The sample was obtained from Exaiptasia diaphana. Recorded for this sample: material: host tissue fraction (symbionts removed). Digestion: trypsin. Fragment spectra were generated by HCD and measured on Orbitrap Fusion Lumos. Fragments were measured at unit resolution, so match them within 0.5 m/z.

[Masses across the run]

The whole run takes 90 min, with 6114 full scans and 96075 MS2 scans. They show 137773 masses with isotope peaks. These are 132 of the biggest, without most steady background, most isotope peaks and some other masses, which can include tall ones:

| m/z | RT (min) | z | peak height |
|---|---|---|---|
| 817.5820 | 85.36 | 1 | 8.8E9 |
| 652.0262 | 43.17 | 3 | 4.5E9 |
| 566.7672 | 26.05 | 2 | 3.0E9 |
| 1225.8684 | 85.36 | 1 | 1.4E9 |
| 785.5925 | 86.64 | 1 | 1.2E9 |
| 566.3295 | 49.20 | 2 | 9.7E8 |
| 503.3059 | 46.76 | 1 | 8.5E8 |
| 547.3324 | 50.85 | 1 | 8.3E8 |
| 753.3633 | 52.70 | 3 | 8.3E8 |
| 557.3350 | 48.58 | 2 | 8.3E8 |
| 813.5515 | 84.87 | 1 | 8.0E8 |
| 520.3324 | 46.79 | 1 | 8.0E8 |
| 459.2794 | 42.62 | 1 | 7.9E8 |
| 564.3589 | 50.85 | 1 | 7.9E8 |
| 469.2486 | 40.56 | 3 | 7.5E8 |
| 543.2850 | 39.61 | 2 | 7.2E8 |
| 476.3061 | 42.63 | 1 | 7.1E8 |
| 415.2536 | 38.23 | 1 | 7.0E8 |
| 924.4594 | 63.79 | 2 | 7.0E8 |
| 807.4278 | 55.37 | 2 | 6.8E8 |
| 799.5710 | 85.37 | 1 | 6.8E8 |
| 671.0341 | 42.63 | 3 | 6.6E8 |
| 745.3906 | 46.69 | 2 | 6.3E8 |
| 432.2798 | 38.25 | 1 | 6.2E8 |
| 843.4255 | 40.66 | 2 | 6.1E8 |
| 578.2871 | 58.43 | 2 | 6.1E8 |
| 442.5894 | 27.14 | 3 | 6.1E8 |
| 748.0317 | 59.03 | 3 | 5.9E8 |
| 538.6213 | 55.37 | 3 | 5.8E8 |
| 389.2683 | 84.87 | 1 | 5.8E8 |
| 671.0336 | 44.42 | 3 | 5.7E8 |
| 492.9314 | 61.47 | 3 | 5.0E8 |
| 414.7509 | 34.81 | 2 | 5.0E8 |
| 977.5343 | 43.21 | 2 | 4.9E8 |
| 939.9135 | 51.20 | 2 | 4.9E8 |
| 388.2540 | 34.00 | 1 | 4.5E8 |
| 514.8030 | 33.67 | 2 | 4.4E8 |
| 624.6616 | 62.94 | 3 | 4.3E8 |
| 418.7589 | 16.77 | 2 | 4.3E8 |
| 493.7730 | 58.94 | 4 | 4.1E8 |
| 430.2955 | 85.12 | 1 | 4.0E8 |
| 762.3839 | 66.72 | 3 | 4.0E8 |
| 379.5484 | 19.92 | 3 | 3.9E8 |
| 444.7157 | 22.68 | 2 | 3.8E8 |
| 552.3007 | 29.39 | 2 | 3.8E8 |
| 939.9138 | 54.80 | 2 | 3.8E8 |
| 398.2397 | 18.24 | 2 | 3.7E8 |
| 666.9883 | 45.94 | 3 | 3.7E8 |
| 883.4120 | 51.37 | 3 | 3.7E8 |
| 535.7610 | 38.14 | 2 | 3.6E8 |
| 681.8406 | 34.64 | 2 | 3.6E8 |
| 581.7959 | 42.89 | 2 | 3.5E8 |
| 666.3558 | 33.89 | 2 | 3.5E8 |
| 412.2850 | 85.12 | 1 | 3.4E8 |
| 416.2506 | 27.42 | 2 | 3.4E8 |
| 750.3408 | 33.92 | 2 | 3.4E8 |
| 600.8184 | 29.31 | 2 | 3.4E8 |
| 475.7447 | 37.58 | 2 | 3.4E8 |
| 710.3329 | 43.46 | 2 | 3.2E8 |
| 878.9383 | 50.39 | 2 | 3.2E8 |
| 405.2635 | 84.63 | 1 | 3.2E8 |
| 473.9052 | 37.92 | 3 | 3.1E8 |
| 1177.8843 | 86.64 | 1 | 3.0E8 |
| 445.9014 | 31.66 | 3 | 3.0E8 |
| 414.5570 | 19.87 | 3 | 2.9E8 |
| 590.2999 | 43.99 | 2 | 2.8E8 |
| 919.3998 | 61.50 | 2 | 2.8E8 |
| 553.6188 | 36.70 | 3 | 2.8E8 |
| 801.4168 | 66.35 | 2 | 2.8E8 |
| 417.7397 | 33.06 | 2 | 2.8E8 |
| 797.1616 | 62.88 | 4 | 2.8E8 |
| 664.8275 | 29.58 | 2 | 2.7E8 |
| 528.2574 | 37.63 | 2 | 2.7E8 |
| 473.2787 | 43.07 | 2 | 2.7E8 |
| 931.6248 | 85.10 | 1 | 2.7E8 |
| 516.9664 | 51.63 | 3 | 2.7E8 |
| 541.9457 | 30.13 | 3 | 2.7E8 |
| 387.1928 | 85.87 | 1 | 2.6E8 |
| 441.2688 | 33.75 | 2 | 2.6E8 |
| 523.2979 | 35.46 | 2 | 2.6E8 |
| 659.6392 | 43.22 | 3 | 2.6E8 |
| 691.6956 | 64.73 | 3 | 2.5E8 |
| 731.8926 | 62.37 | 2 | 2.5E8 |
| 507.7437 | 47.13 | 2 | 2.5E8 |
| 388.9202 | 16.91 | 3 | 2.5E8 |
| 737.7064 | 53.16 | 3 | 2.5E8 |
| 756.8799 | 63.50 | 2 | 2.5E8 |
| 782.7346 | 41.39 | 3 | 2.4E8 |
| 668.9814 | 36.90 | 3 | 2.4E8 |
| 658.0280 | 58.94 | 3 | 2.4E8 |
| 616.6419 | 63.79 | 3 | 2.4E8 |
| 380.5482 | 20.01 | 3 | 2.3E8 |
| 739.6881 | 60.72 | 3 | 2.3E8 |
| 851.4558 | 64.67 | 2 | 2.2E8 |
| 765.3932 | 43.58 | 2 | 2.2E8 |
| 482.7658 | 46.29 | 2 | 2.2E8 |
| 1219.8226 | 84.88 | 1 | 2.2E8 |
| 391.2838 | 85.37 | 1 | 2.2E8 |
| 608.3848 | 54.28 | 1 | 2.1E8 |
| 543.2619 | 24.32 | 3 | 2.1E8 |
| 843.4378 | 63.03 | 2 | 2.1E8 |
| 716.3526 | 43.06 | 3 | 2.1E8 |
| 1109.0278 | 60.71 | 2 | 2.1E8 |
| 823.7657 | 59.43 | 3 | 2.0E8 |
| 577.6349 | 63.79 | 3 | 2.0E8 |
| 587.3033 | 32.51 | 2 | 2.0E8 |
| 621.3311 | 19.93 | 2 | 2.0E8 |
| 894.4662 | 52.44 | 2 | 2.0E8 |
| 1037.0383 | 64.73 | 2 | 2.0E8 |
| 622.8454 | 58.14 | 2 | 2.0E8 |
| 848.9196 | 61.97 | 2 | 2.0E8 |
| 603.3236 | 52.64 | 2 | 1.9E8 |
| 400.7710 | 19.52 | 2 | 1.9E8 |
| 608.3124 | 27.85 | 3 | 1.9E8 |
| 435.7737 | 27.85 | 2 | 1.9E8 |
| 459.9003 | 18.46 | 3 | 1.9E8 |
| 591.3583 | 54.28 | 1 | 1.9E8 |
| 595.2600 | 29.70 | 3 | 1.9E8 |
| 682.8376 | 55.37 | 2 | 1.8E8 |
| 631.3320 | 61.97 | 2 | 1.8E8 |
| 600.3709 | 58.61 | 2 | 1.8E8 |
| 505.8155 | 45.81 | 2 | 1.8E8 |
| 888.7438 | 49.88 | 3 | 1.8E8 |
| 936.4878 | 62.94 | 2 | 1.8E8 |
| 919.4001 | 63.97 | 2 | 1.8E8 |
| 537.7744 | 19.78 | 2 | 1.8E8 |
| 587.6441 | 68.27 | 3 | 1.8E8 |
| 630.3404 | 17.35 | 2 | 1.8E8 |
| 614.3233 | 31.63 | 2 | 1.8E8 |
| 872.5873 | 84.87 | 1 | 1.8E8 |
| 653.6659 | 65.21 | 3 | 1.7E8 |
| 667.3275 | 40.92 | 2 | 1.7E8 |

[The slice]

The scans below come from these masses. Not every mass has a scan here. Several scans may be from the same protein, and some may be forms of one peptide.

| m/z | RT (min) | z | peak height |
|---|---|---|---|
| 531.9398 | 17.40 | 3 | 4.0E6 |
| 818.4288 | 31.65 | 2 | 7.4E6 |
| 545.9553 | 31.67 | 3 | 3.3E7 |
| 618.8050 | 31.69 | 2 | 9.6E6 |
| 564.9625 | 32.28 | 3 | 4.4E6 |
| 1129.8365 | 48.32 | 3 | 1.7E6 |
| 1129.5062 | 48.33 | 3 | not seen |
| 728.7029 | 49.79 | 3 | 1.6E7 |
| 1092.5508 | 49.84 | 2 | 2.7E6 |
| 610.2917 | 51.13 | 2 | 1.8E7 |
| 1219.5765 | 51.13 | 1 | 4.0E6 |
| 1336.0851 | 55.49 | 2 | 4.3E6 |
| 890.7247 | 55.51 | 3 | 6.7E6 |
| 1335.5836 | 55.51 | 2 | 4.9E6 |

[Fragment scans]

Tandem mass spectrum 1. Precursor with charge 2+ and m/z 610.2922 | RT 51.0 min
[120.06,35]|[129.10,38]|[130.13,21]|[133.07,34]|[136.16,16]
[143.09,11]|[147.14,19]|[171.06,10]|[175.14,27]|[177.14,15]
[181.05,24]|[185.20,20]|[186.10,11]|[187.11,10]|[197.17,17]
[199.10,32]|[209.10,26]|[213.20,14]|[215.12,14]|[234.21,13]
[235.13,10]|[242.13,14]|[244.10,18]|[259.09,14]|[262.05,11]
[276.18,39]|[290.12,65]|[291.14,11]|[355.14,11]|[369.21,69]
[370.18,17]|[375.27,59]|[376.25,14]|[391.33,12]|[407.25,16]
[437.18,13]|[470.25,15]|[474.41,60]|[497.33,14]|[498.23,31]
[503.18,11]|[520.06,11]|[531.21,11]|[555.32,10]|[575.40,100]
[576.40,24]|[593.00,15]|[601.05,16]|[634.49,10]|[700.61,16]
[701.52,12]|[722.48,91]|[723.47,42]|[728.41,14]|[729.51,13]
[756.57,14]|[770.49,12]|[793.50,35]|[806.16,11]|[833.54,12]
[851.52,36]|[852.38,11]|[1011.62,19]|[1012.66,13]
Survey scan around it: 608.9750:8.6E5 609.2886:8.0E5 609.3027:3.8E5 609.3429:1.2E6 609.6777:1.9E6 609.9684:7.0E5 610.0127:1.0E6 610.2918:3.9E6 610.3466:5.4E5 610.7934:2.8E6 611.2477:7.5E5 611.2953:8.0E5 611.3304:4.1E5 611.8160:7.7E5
Top hit: (-17.03)-QPC(+57.02)EFTVVTR (99%)
Protein: Calponin-homology (CH) domain-containing protein (A0A913WYH0)
Identified fragments: [(120.06, "imm. F"), (175.14, "y1"), (209.10, "b2"), (276.18, "y2"), (369.21, "b3"), (370.18, "b3+i"), (375.27, "y3"), (376.25, "y3+i"), (470.25, "a4"), (474.41, "y4"), (498.23, "b4"), (575.40, "y5"), (576.40, "y5+i"), (722.48, "y6"), (723.47, "y6+i"), (728.41, "b6-18"), (833.54, "y7-18"), (851.52, "y7"), (852.38, "y7+i"), (1011.62, "y8"), (1012.66, "y8+i")]

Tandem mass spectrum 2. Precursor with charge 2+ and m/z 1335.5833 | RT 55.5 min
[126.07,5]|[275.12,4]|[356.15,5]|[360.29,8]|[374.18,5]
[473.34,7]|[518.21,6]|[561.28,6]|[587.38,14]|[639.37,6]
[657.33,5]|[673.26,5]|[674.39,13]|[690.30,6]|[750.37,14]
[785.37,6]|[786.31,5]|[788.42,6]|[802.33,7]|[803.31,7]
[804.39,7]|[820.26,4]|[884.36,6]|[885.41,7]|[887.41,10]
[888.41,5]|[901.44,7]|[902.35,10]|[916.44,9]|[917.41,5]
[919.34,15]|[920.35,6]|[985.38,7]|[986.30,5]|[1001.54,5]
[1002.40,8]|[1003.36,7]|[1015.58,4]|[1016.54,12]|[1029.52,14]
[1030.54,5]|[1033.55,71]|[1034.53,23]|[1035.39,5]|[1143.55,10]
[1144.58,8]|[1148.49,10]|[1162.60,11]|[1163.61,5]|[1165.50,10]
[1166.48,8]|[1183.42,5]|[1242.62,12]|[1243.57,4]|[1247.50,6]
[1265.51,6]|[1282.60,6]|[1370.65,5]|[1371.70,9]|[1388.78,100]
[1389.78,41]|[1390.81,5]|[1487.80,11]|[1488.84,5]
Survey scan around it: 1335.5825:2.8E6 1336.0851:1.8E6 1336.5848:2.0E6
Top hit: DNGDGSC(+57.02)NVTYVPEEPGEYNINVK (90%)
Protein: Calponin-homology (CH) domain-containing protein (A0A913WYH0)
Identified fragments: [(360.29, "y3"), (374.18, "a4"), (473.34, "y4"), (518.21, "a6"), (587.38, "y5"), (750.37, "y6"), (802.33, "b8-18"), (803.31, "b8-17"), (820.26, "b8"), (901.44, "b9-18"), (902.35, "b9-17"), (919.34, "b9"), (920.35, "b9+i"), (1002.40, "b10-18"), (1015.58, "y9-18"), (1016.54, "y9-17"), (1033.55, "y9"), (1034.53, "y9+i"), (1162.60, "y10"), (1163.61, "y10+i"), (1165.50, "b11-18"), (1183.42, "b11"), (1265.51, "b12-17"), (1282.60, "b12"), (1370.65, "y12-18"), (1371.70, "y12-17"), (1388.78, "y12"), (1389.78, "y12+i"), (1487.80, "y13"), (1488.84, "y13+i")]

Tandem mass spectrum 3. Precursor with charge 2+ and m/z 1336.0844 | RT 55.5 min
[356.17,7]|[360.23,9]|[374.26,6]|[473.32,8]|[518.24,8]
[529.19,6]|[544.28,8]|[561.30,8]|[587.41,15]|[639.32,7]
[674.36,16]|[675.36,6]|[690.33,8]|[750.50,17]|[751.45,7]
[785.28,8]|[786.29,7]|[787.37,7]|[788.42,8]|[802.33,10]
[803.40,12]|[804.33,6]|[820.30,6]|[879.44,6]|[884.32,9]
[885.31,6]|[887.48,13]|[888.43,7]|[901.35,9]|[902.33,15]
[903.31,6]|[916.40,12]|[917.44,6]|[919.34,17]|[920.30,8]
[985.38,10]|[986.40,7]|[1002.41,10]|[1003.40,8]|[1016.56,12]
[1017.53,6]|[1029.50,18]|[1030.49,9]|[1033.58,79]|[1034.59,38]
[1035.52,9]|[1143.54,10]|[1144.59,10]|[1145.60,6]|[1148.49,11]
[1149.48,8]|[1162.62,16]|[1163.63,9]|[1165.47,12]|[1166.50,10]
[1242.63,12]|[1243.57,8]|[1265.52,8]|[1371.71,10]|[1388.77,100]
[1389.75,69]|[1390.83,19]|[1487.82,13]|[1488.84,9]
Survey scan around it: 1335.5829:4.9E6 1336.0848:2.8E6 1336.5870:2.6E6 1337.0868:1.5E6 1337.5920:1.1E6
Top hit: DNGDGSC(+57.02)NVTYVPEEPGEYNINVK with an M+1 precursor (90%)
Protein: Calponin-homology (CH) domain-containing protein (A0A913WYH0)
Identified fragments: [(360.23, "y3"), (374.26, "a4"), (473.32, "y4"), (518.24, "a6"), (529.19, "b6-17"), (587.41, "y5"), (750.50, "y6"), (751.45, "y6+i"), (802.33, "b8-18"), (803.40, "b8-17"), (804.33, "b8-17+i"), (820.30, "b8"), (879.44, "y7"), (901.35, "b9-18"), (902.33, "b9-17"), (903.31, "b9-17+i"), (919.34, "b9"), (920.30, "b9+i"), (1002.41, "b10-18"), (1016.56, "y9-17"), (1017.53, "y9-17+i"), (1033.58, "y9"), (1034.59, "y9+i"), (1162.62, "y10"), (1163.63, "y10+i"), (1165.47, "b11-18"), (1265.52, "b12-17"), (1371.71, "y12-17"), (1388.77, "y12"), (1389.75, "y12+i"), (1487.82, "y13"), (1488.84, "y13+i")]

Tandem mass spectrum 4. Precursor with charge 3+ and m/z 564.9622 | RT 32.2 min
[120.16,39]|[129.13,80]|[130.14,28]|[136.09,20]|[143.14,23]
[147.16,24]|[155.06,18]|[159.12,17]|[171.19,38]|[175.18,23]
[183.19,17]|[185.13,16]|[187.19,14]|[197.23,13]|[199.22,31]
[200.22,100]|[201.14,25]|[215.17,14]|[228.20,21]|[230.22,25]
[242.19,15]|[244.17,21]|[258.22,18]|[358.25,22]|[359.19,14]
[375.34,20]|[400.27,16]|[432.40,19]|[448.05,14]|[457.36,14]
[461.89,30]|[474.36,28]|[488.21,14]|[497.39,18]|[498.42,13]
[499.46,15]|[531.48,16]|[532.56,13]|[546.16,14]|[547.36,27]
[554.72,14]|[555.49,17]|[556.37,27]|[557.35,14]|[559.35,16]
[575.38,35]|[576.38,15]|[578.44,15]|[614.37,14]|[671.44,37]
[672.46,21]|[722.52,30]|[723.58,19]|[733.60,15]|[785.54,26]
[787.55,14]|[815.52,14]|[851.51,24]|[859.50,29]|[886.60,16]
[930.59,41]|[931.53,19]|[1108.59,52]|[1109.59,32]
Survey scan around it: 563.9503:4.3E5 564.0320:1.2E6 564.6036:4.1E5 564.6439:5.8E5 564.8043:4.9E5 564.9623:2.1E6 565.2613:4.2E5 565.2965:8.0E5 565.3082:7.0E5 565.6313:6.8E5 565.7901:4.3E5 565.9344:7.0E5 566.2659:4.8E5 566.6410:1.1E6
Against scan 1, this peptide measures about 473.29 Da heavier. Shared peaks include scan 1's y1, y3, y4, y5, y6 and y7.
Top hit: (+57.02)-GLTKQPC(+57.02)EFTVVTR (70%); alternatively other (30%)
Protein: Calponin-homology (CH) domain-containing protein (A0A913WYH0), if the peptide is right
Identified fragments: [(120.16, "imm. F"), (175.18, "y1"), (200.22, "a2"), (228.20, "b2"), (258.22, "y2-18"), (358.25, "y3-17"), (375.34, "y3"), (457.36, "b4"), (474.36, "y4"), (559.35, "precursor-18^3"), (575.38, "y5"), (576.38, "y5+i"), (722.52, "y6"), (733.60, "y12^2"), (851.51, "y7"), (1108.59, "y9"), (1109.59, "y9+i")]

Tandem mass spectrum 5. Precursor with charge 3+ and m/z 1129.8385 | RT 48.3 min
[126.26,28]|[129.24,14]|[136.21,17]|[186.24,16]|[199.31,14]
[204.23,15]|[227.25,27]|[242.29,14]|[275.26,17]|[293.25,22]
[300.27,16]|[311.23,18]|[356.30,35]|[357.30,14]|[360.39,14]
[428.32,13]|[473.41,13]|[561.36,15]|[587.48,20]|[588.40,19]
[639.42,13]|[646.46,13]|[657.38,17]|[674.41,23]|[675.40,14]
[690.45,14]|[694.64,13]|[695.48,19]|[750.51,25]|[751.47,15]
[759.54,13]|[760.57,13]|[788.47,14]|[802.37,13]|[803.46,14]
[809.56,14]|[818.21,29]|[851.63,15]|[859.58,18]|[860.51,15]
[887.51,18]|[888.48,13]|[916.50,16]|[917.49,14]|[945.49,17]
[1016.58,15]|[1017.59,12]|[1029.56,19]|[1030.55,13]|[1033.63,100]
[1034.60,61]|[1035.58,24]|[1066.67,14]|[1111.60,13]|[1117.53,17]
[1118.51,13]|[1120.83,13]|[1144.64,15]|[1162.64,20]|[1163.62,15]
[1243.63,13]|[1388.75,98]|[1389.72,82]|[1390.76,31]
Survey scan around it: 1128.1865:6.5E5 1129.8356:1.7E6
Top hit: ADIQC(+57.02)KDNGDGSC(+57.02)NVTYVPEEPGEYNINVK with an M+2 precursor (90%)
Protein: Calponin-homology (CH) domain-containing protein (A0A913WYH0)
Identified fragments: [(136.21, "imm. Y"), (300.27, "b3"), (360.39, "y3"), (428.32, "b4"), (473.41, "y4"), (587.48, "y5"), (646.46, "y11^2"), (750.51, "y6"), (751.47, "y6+i"), (803.46, "a7"), (818.21, "b15^2"), (859.58, "b16-18^2"), (945.49, "b8"), (1016.58, "y9-17"), (1017.59, "y9-17+i"), (1033.63, "y9"), (1034.60, "y9+i"), (1117.53, "b10"), (1118.51, "b10+i"), (1144.64, "y10-18"), (1162.64, "y10"), (1163.62, "y10+i"), (1243.63, "b12-18"), (1388.75, "y12"), (1389.72, "y12+i")]

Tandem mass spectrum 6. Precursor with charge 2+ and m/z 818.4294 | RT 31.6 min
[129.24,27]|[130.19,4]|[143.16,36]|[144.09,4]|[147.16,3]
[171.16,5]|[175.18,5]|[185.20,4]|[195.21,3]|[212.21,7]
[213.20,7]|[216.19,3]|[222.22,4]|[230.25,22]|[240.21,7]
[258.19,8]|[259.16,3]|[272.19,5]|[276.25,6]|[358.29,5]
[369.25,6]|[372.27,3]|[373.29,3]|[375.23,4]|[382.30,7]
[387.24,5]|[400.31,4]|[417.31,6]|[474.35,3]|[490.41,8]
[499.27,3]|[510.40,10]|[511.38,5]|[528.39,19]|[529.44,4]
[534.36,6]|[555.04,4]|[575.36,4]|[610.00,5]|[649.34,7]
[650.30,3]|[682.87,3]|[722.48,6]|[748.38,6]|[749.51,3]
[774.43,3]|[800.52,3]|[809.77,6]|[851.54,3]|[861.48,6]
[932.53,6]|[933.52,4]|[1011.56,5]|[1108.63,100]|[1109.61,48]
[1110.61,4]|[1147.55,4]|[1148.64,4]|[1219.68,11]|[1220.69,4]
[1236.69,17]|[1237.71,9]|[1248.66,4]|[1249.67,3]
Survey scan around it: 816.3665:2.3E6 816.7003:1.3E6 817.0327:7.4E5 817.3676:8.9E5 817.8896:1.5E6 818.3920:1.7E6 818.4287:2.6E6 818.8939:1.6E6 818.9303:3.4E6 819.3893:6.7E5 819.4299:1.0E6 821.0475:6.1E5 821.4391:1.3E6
Relative to scan 1, this peptide measures about 416.27 Da heavier. Recurring here: scan 1's y1, y2, y3, y4, y5, y6, y7 and y8.
Top hit: GLTKQPC(+57.02)EFTVVTR (99%)
Protein: Calponin-homology (CH) domain-containing protein (A0A913WYH0)
Identified fragments: [(143.16, "a2"), (171.16, "b2"), (175.18, "y1"), (258.19, "y2-18"), (272.19, "b3"), (276.25, "y2"), (358.29, "y3-17"), (372.27, "a4"), (375.23, "y3"), (382.30, "b4-18"), (400.31, "b4"), (474.35, "y4"), (510.40, "b5-18"), (528.39, "b5"), (529.44, "b5+i"), (575.36, "y5"), (682.87, "y11^2"), (722.48, "y6"), (851.54, "y7"), (1011.56, "y8"), (1108.63, "y9"), (1109.61, "y9+i"), (1219.68, "y10-17"), (1220.69, "y10-17+i"), (1236.69, "y10"), (1237.71, "y10+i")]

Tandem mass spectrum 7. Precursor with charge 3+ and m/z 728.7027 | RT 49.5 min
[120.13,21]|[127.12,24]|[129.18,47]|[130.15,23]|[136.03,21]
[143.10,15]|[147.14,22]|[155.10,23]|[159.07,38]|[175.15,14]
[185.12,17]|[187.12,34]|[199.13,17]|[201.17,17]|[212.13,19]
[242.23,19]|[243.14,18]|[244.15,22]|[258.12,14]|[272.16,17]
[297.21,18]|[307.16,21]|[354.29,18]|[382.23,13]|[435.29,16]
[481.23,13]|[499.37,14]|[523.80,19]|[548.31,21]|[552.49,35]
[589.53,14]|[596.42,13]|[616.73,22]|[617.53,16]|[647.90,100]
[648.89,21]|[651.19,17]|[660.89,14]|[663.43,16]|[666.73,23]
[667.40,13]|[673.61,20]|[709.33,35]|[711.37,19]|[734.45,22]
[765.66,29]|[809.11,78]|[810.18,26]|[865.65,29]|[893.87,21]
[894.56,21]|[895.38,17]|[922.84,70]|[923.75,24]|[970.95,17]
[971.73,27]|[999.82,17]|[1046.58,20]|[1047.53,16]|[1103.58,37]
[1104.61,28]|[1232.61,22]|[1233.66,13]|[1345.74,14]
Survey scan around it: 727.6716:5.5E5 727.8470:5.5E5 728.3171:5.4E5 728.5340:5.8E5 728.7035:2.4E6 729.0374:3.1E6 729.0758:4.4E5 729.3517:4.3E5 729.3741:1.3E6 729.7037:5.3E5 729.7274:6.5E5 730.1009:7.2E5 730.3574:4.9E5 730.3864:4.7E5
Top hit: DAGPGGLSLAIEGPSKADIQC(+57.02)K (99%)
Protein: Calponin-homology (CH) domain-containing protein (A0A913WYH0)
Identified fragments: [(129.18, "y1-18"), (147.14, "y1"), (159.07, "a2"), (187.12, "b2"), (244.15, "b3"), (307.16, "y2"), (435.29, "y3"), (523.80, "y9^2"), (548.31, "y4"), (552.49, "y10^2"), (616.73, "y11^2"), (647.90, "y19^3"), (663.43, "y5"), (666.73, "y20^3"), (673.61, "y12^2"), (709.33, "y13^2"), (734.45, "y6"), (765.66, "y14^2"), (809.11, "y15^2"), (865.65, "y16^2"), (893.87, "y17^2"), (922.84, "y18^2"), (970.95, "y19^2"), (999.82, "y20^2"), (1046.58, "y9"), (1047.53, "y9+i"), (1103.58, "y10"), (1104.61, "y10+i"), (1232.61, "y11"), (1233.66, "y11+i"), (1345.74, "y12")]

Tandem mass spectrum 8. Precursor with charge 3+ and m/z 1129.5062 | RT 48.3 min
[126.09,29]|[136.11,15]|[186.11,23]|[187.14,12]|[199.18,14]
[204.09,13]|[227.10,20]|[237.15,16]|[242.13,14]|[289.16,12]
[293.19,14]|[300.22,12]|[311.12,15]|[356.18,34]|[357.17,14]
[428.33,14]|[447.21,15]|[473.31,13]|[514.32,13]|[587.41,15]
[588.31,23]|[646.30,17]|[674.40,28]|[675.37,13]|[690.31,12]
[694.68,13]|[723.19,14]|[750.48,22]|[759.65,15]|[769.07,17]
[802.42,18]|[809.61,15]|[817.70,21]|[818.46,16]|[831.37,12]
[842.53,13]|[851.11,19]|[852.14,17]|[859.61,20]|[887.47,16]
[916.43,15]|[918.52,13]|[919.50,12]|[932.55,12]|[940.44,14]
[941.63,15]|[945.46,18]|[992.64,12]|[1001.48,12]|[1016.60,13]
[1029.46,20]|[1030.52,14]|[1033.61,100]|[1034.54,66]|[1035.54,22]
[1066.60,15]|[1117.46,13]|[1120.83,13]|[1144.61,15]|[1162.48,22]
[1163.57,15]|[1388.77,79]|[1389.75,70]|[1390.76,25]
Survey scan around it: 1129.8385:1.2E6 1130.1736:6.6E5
Top hit: ADIQC(+57.02)KDNGDGSC(+57.02)NVTYVPEEPGEYNINVK with an M+1 precursor (98%)
Protein: Calponin-homology (CH) domain-containing protein (A0A913WYH0)
Identified fragments: [(136.11, "imm. Y"), (300.22, "b3"), (428.33, "b4"), (473.31, "y4 or b8^2"), (587.41, "y5"), (588.31, "b5"), (750.48, "y6"), (831.37, "b7"), (859.61, "b16-18^2"), (918.52, "y8-18"), (945.46, "b8"), (1016.60, "y9-17"), (1033.61, "y9"), (1034.54, "y9+i"), (1117.46, "b10"), (1144.61, "y10-18"), (1162.48, "y10"), (1163.57, "y10+i"), (1388.77, "y12"), (1389.75, "y12+i")]

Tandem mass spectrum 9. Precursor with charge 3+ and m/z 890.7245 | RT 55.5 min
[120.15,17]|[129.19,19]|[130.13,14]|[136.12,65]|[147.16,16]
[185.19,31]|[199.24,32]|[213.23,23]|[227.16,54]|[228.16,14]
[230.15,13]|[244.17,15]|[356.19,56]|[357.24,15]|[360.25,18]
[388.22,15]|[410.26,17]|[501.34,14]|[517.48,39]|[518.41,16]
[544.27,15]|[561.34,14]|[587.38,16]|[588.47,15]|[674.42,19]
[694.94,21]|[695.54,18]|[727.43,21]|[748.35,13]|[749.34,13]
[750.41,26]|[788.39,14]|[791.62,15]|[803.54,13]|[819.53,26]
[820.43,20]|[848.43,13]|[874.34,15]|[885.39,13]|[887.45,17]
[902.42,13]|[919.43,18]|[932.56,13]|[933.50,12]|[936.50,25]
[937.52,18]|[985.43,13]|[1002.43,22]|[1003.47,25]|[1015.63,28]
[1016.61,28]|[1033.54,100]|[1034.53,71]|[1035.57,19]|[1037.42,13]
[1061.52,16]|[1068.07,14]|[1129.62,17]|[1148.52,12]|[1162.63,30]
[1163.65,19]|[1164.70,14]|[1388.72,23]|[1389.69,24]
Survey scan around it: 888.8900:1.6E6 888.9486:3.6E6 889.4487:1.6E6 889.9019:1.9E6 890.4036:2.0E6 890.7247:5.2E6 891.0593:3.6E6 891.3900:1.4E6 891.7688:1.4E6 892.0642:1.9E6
Same neutral mass as scan 2, at another charge and at about the same time. Shared peaks include scan 2's b9, y3, y5, y6, y9, y10 and y12.
Top hit: DNGDGSC(+57.02)NVTYVPEEPGEYNINVK (90%)
Protein: Calponin-homology (CH) domain-containing protein (A0A913WYH0)
Identified fragments: [(136.12, "imm. Y"), (147.16, "y1"), (230.15, "b2"), (360.25, "y3"), (517.48, "y9^2"), (587.38, "y5"), (694.94, "y12^2"), (750.41, "y6"), (819.53, "b15^2"), (887.45, "b17-18^2"), (902.42, "b9-17"), (919.43, "b9"), (936.50, "y8"), (937.52, "y8+i"), (1002.43, "b10-18"), (1033.54, "y9"), (1034.53, "y9+i"), (1162.63, "y10"), (1163.65, "y10+i"), (1388.72, "y12"), (1389.69, "y12+i")]

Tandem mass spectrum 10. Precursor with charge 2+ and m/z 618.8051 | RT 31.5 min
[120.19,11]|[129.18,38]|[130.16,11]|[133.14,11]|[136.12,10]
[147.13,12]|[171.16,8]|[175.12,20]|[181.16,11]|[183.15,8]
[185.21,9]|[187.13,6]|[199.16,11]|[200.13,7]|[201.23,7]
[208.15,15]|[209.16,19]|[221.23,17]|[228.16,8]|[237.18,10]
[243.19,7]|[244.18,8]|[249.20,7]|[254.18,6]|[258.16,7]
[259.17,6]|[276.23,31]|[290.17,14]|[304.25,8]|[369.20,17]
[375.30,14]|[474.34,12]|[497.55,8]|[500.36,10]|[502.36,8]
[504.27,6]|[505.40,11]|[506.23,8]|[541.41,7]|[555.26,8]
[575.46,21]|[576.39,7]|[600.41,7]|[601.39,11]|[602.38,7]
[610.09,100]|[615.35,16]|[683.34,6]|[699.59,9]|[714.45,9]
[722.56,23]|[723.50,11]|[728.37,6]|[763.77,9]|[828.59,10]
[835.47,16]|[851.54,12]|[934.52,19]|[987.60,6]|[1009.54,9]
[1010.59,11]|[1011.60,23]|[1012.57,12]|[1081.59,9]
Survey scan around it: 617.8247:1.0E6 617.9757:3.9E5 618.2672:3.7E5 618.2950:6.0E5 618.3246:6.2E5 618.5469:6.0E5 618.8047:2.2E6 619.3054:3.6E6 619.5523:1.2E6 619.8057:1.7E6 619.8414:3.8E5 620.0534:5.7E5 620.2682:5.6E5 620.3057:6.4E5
Compared with scan 1, the neutral mass is about 17.03 Da heavier. Shared peaks include that scan's y1, y2, y3, y4, y5, y6, y7 and y8.
Top hit: QPC(+57.02)EFTVVTR (99%)
Protein: Calponin-homology (CH) domain-containing protein (A0A913WYH0)
Identified fragments: [(120.19, "imm. F"), (175.12, "y1"), (208.15, "b2-18"), (209.16, "b2-17"), (258.16, "y2-18"), (276.23, "y2"), (369.20, "b3-17"), (375.30, "y3"), (474.34, "y4"), (575.46, "y5"), (576.39, "y5+i"), (610.09, "precursor-18^2"), (722.56, "y6"), (723.50, "y6+i"), (851.54, "y7"), (1011.60, "y8"), (1012.57, "y8+i")]

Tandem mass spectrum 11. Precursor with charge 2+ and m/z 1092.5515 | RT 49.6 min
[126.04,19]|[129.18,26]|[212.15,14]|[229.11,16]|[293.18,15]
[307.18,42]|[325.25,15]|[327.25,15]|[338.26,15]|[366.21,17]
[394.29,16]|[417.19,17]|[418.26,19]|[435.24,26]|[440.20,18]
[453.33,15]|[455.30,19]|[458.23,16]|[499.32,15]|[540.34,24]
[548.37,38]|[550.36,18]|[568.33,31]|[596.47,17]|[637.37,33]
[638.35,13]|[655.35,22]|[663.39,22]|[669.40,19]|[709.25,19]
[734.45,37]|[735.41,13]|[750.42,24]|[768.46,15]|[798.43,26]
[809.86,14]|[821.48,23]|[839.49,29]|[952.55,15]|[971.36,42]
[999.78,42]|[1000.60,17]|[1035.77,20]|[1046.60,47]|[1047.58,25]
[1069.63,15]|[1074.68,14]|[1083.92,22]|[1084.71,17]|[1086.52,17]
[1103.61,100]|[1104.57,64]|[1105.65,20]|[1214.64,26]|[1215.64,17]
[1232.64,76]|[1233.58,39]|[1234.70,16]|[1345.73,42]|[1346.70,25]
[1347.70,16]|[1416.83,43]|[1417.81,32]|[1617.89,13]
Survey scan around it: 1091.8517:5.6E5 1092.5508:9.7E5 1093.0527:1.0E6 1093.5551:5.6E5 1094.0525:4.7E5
The same neutral mass as scan 7, in a different charge state and at about the same time. Recurring here: scan 7's y5, y6, y9, y10, y11, y12, y19^2 and y20^2.
Top hit: DAGPGGLSLAIEGPSKADIQC(+57.02)K (99%)
Protein: Calponin-homology (CH) domain-containing protein (A0A913WYH0)
Identified fragments: [(129.18, "y1-18"), (307.18, "y2"), (417.19, "y3-18"), (418.26, "y3-17"), (435.24, "y3"), (455.30, "b6"), (540.34, "a7"), (548.37, "y4"), (550.36, "b7-18"), (568.33, "b7"), (637.37, "b8-18"), (638.35, "b8-18+i"), (655.35, "b8"), (663.39, "y5"), (734.45, "y6"), (735.41, "y6+i"), (750.42, "b9-18"), (768.46, "b9"), (821.48, "b10-18"), (839.49, "b10"), (952.55, "b11"), (971.36, "y19^2"), (999.78, "y20^2"), (1046.60, "y9"), (1047.58, "y9+i"), (1083.92, "precursor-18^2"), (1086.52, "y10-17"), (1103.61, "y10"), (1104.57, "y10+i"), (1214.64, "y11-18"), (1232.64, "y11"), (1233.58, "y11+i"), (1345.73, "y12"), (1346.70, "y12+i"), (1416.83, "y13"), (1417.81, "y13+i")]

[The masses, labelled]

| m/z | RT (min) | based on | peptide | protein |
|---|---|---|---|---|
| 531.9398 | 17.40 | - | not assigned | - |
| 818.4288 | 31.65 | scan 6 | GLTKQPC(+57.02)EFTVVTR | Calponin-homology (CH) domain-containing protein (A0A913WYH0) |
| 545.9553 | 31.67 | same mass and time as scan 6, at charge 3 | GLTKQPC(+57.02)EFTVVTR | Calponin-homology (CH) domain-containing protein (A0A913WYH0) |
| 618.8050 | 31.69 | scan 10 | QPC(+57.02)EFTVVTR | Calponin-homology (CH) domain-containing protein (A0A913WYH0) |
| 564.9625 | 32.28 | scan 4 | (+57.02)-GLTKQPC(+57.02)EFTVVTR (uncertain) | Calponin-homology (CH) domain-containing protein (A0A913WYH0), if the peptide is right |
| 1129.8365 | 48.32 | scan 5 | ADIQC(+57.02)KDNGDGSC(+57.02)NVTYVPEEPGEYNINVK with an M+2 precursor | Calponin-homology (CH) domain-containing protein (A0A913WYH0) |
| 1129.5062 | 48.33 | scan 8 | ADIQC(+57.02)KDNGDGSC(+57.02)NVTYVPEEPGEYNINVK with an M+1 precursor | Calponin-homology (CH) domain-containing protein (A0A913WYH0) |
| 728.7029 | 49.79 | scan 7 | DAGPGGLSLAIEGPSKADIQC(+57.02)K | Calponin-homology (CH) domain-containing protein (A0A913WYH0) |
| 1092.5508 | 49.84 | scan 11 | DAGPGGLSLAIEGPSKADIQC(+57.02)K | Calponin-homology (CH) domain-containing protein (A0A913WYH0) |
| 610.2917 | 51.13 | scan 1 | (-17.03)-QPC(+57.02)EFTVVTR | Calponin-homology (CH) domain-containing protein (A0A913WYH0) |
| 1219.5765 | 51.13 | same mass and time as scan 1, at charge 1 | (-17.03)-QPC(+57.02)EFTVVTR | Calponin-homology (CH) domain-containing protein (A0A913WYH0) |
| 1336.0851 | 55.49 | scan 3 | DNGDGSC(+57.02)NVTYVPEEPGEYNINVK with an M+1 precursor | Calponin-homology (CH) domain-containing protein (A0A913WYH0) |
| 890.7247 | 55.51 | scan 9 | DNGDGSC(+57.02)NVTYVPEEPGEYNINVK | Calponin-homology (CH) domain-containing protein (A0A913WYH0) |
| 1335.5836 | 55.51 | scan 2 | DNGDGSC(+57.02)NVTYVPEEPGEYNINVK | Calponin-homology (CH) domain-containing protein (A0A913WYH0) |

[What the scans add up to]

- Scans 1, 2, 3, 5, 6, 7, 8, 9, 10 and 11: 5 peptides of Calponin-homology (CH) domain-containing protein (A0A913WYH0). These scans cover residues 1941-2000 of its 3233 residues. Scan 4 may belong here too.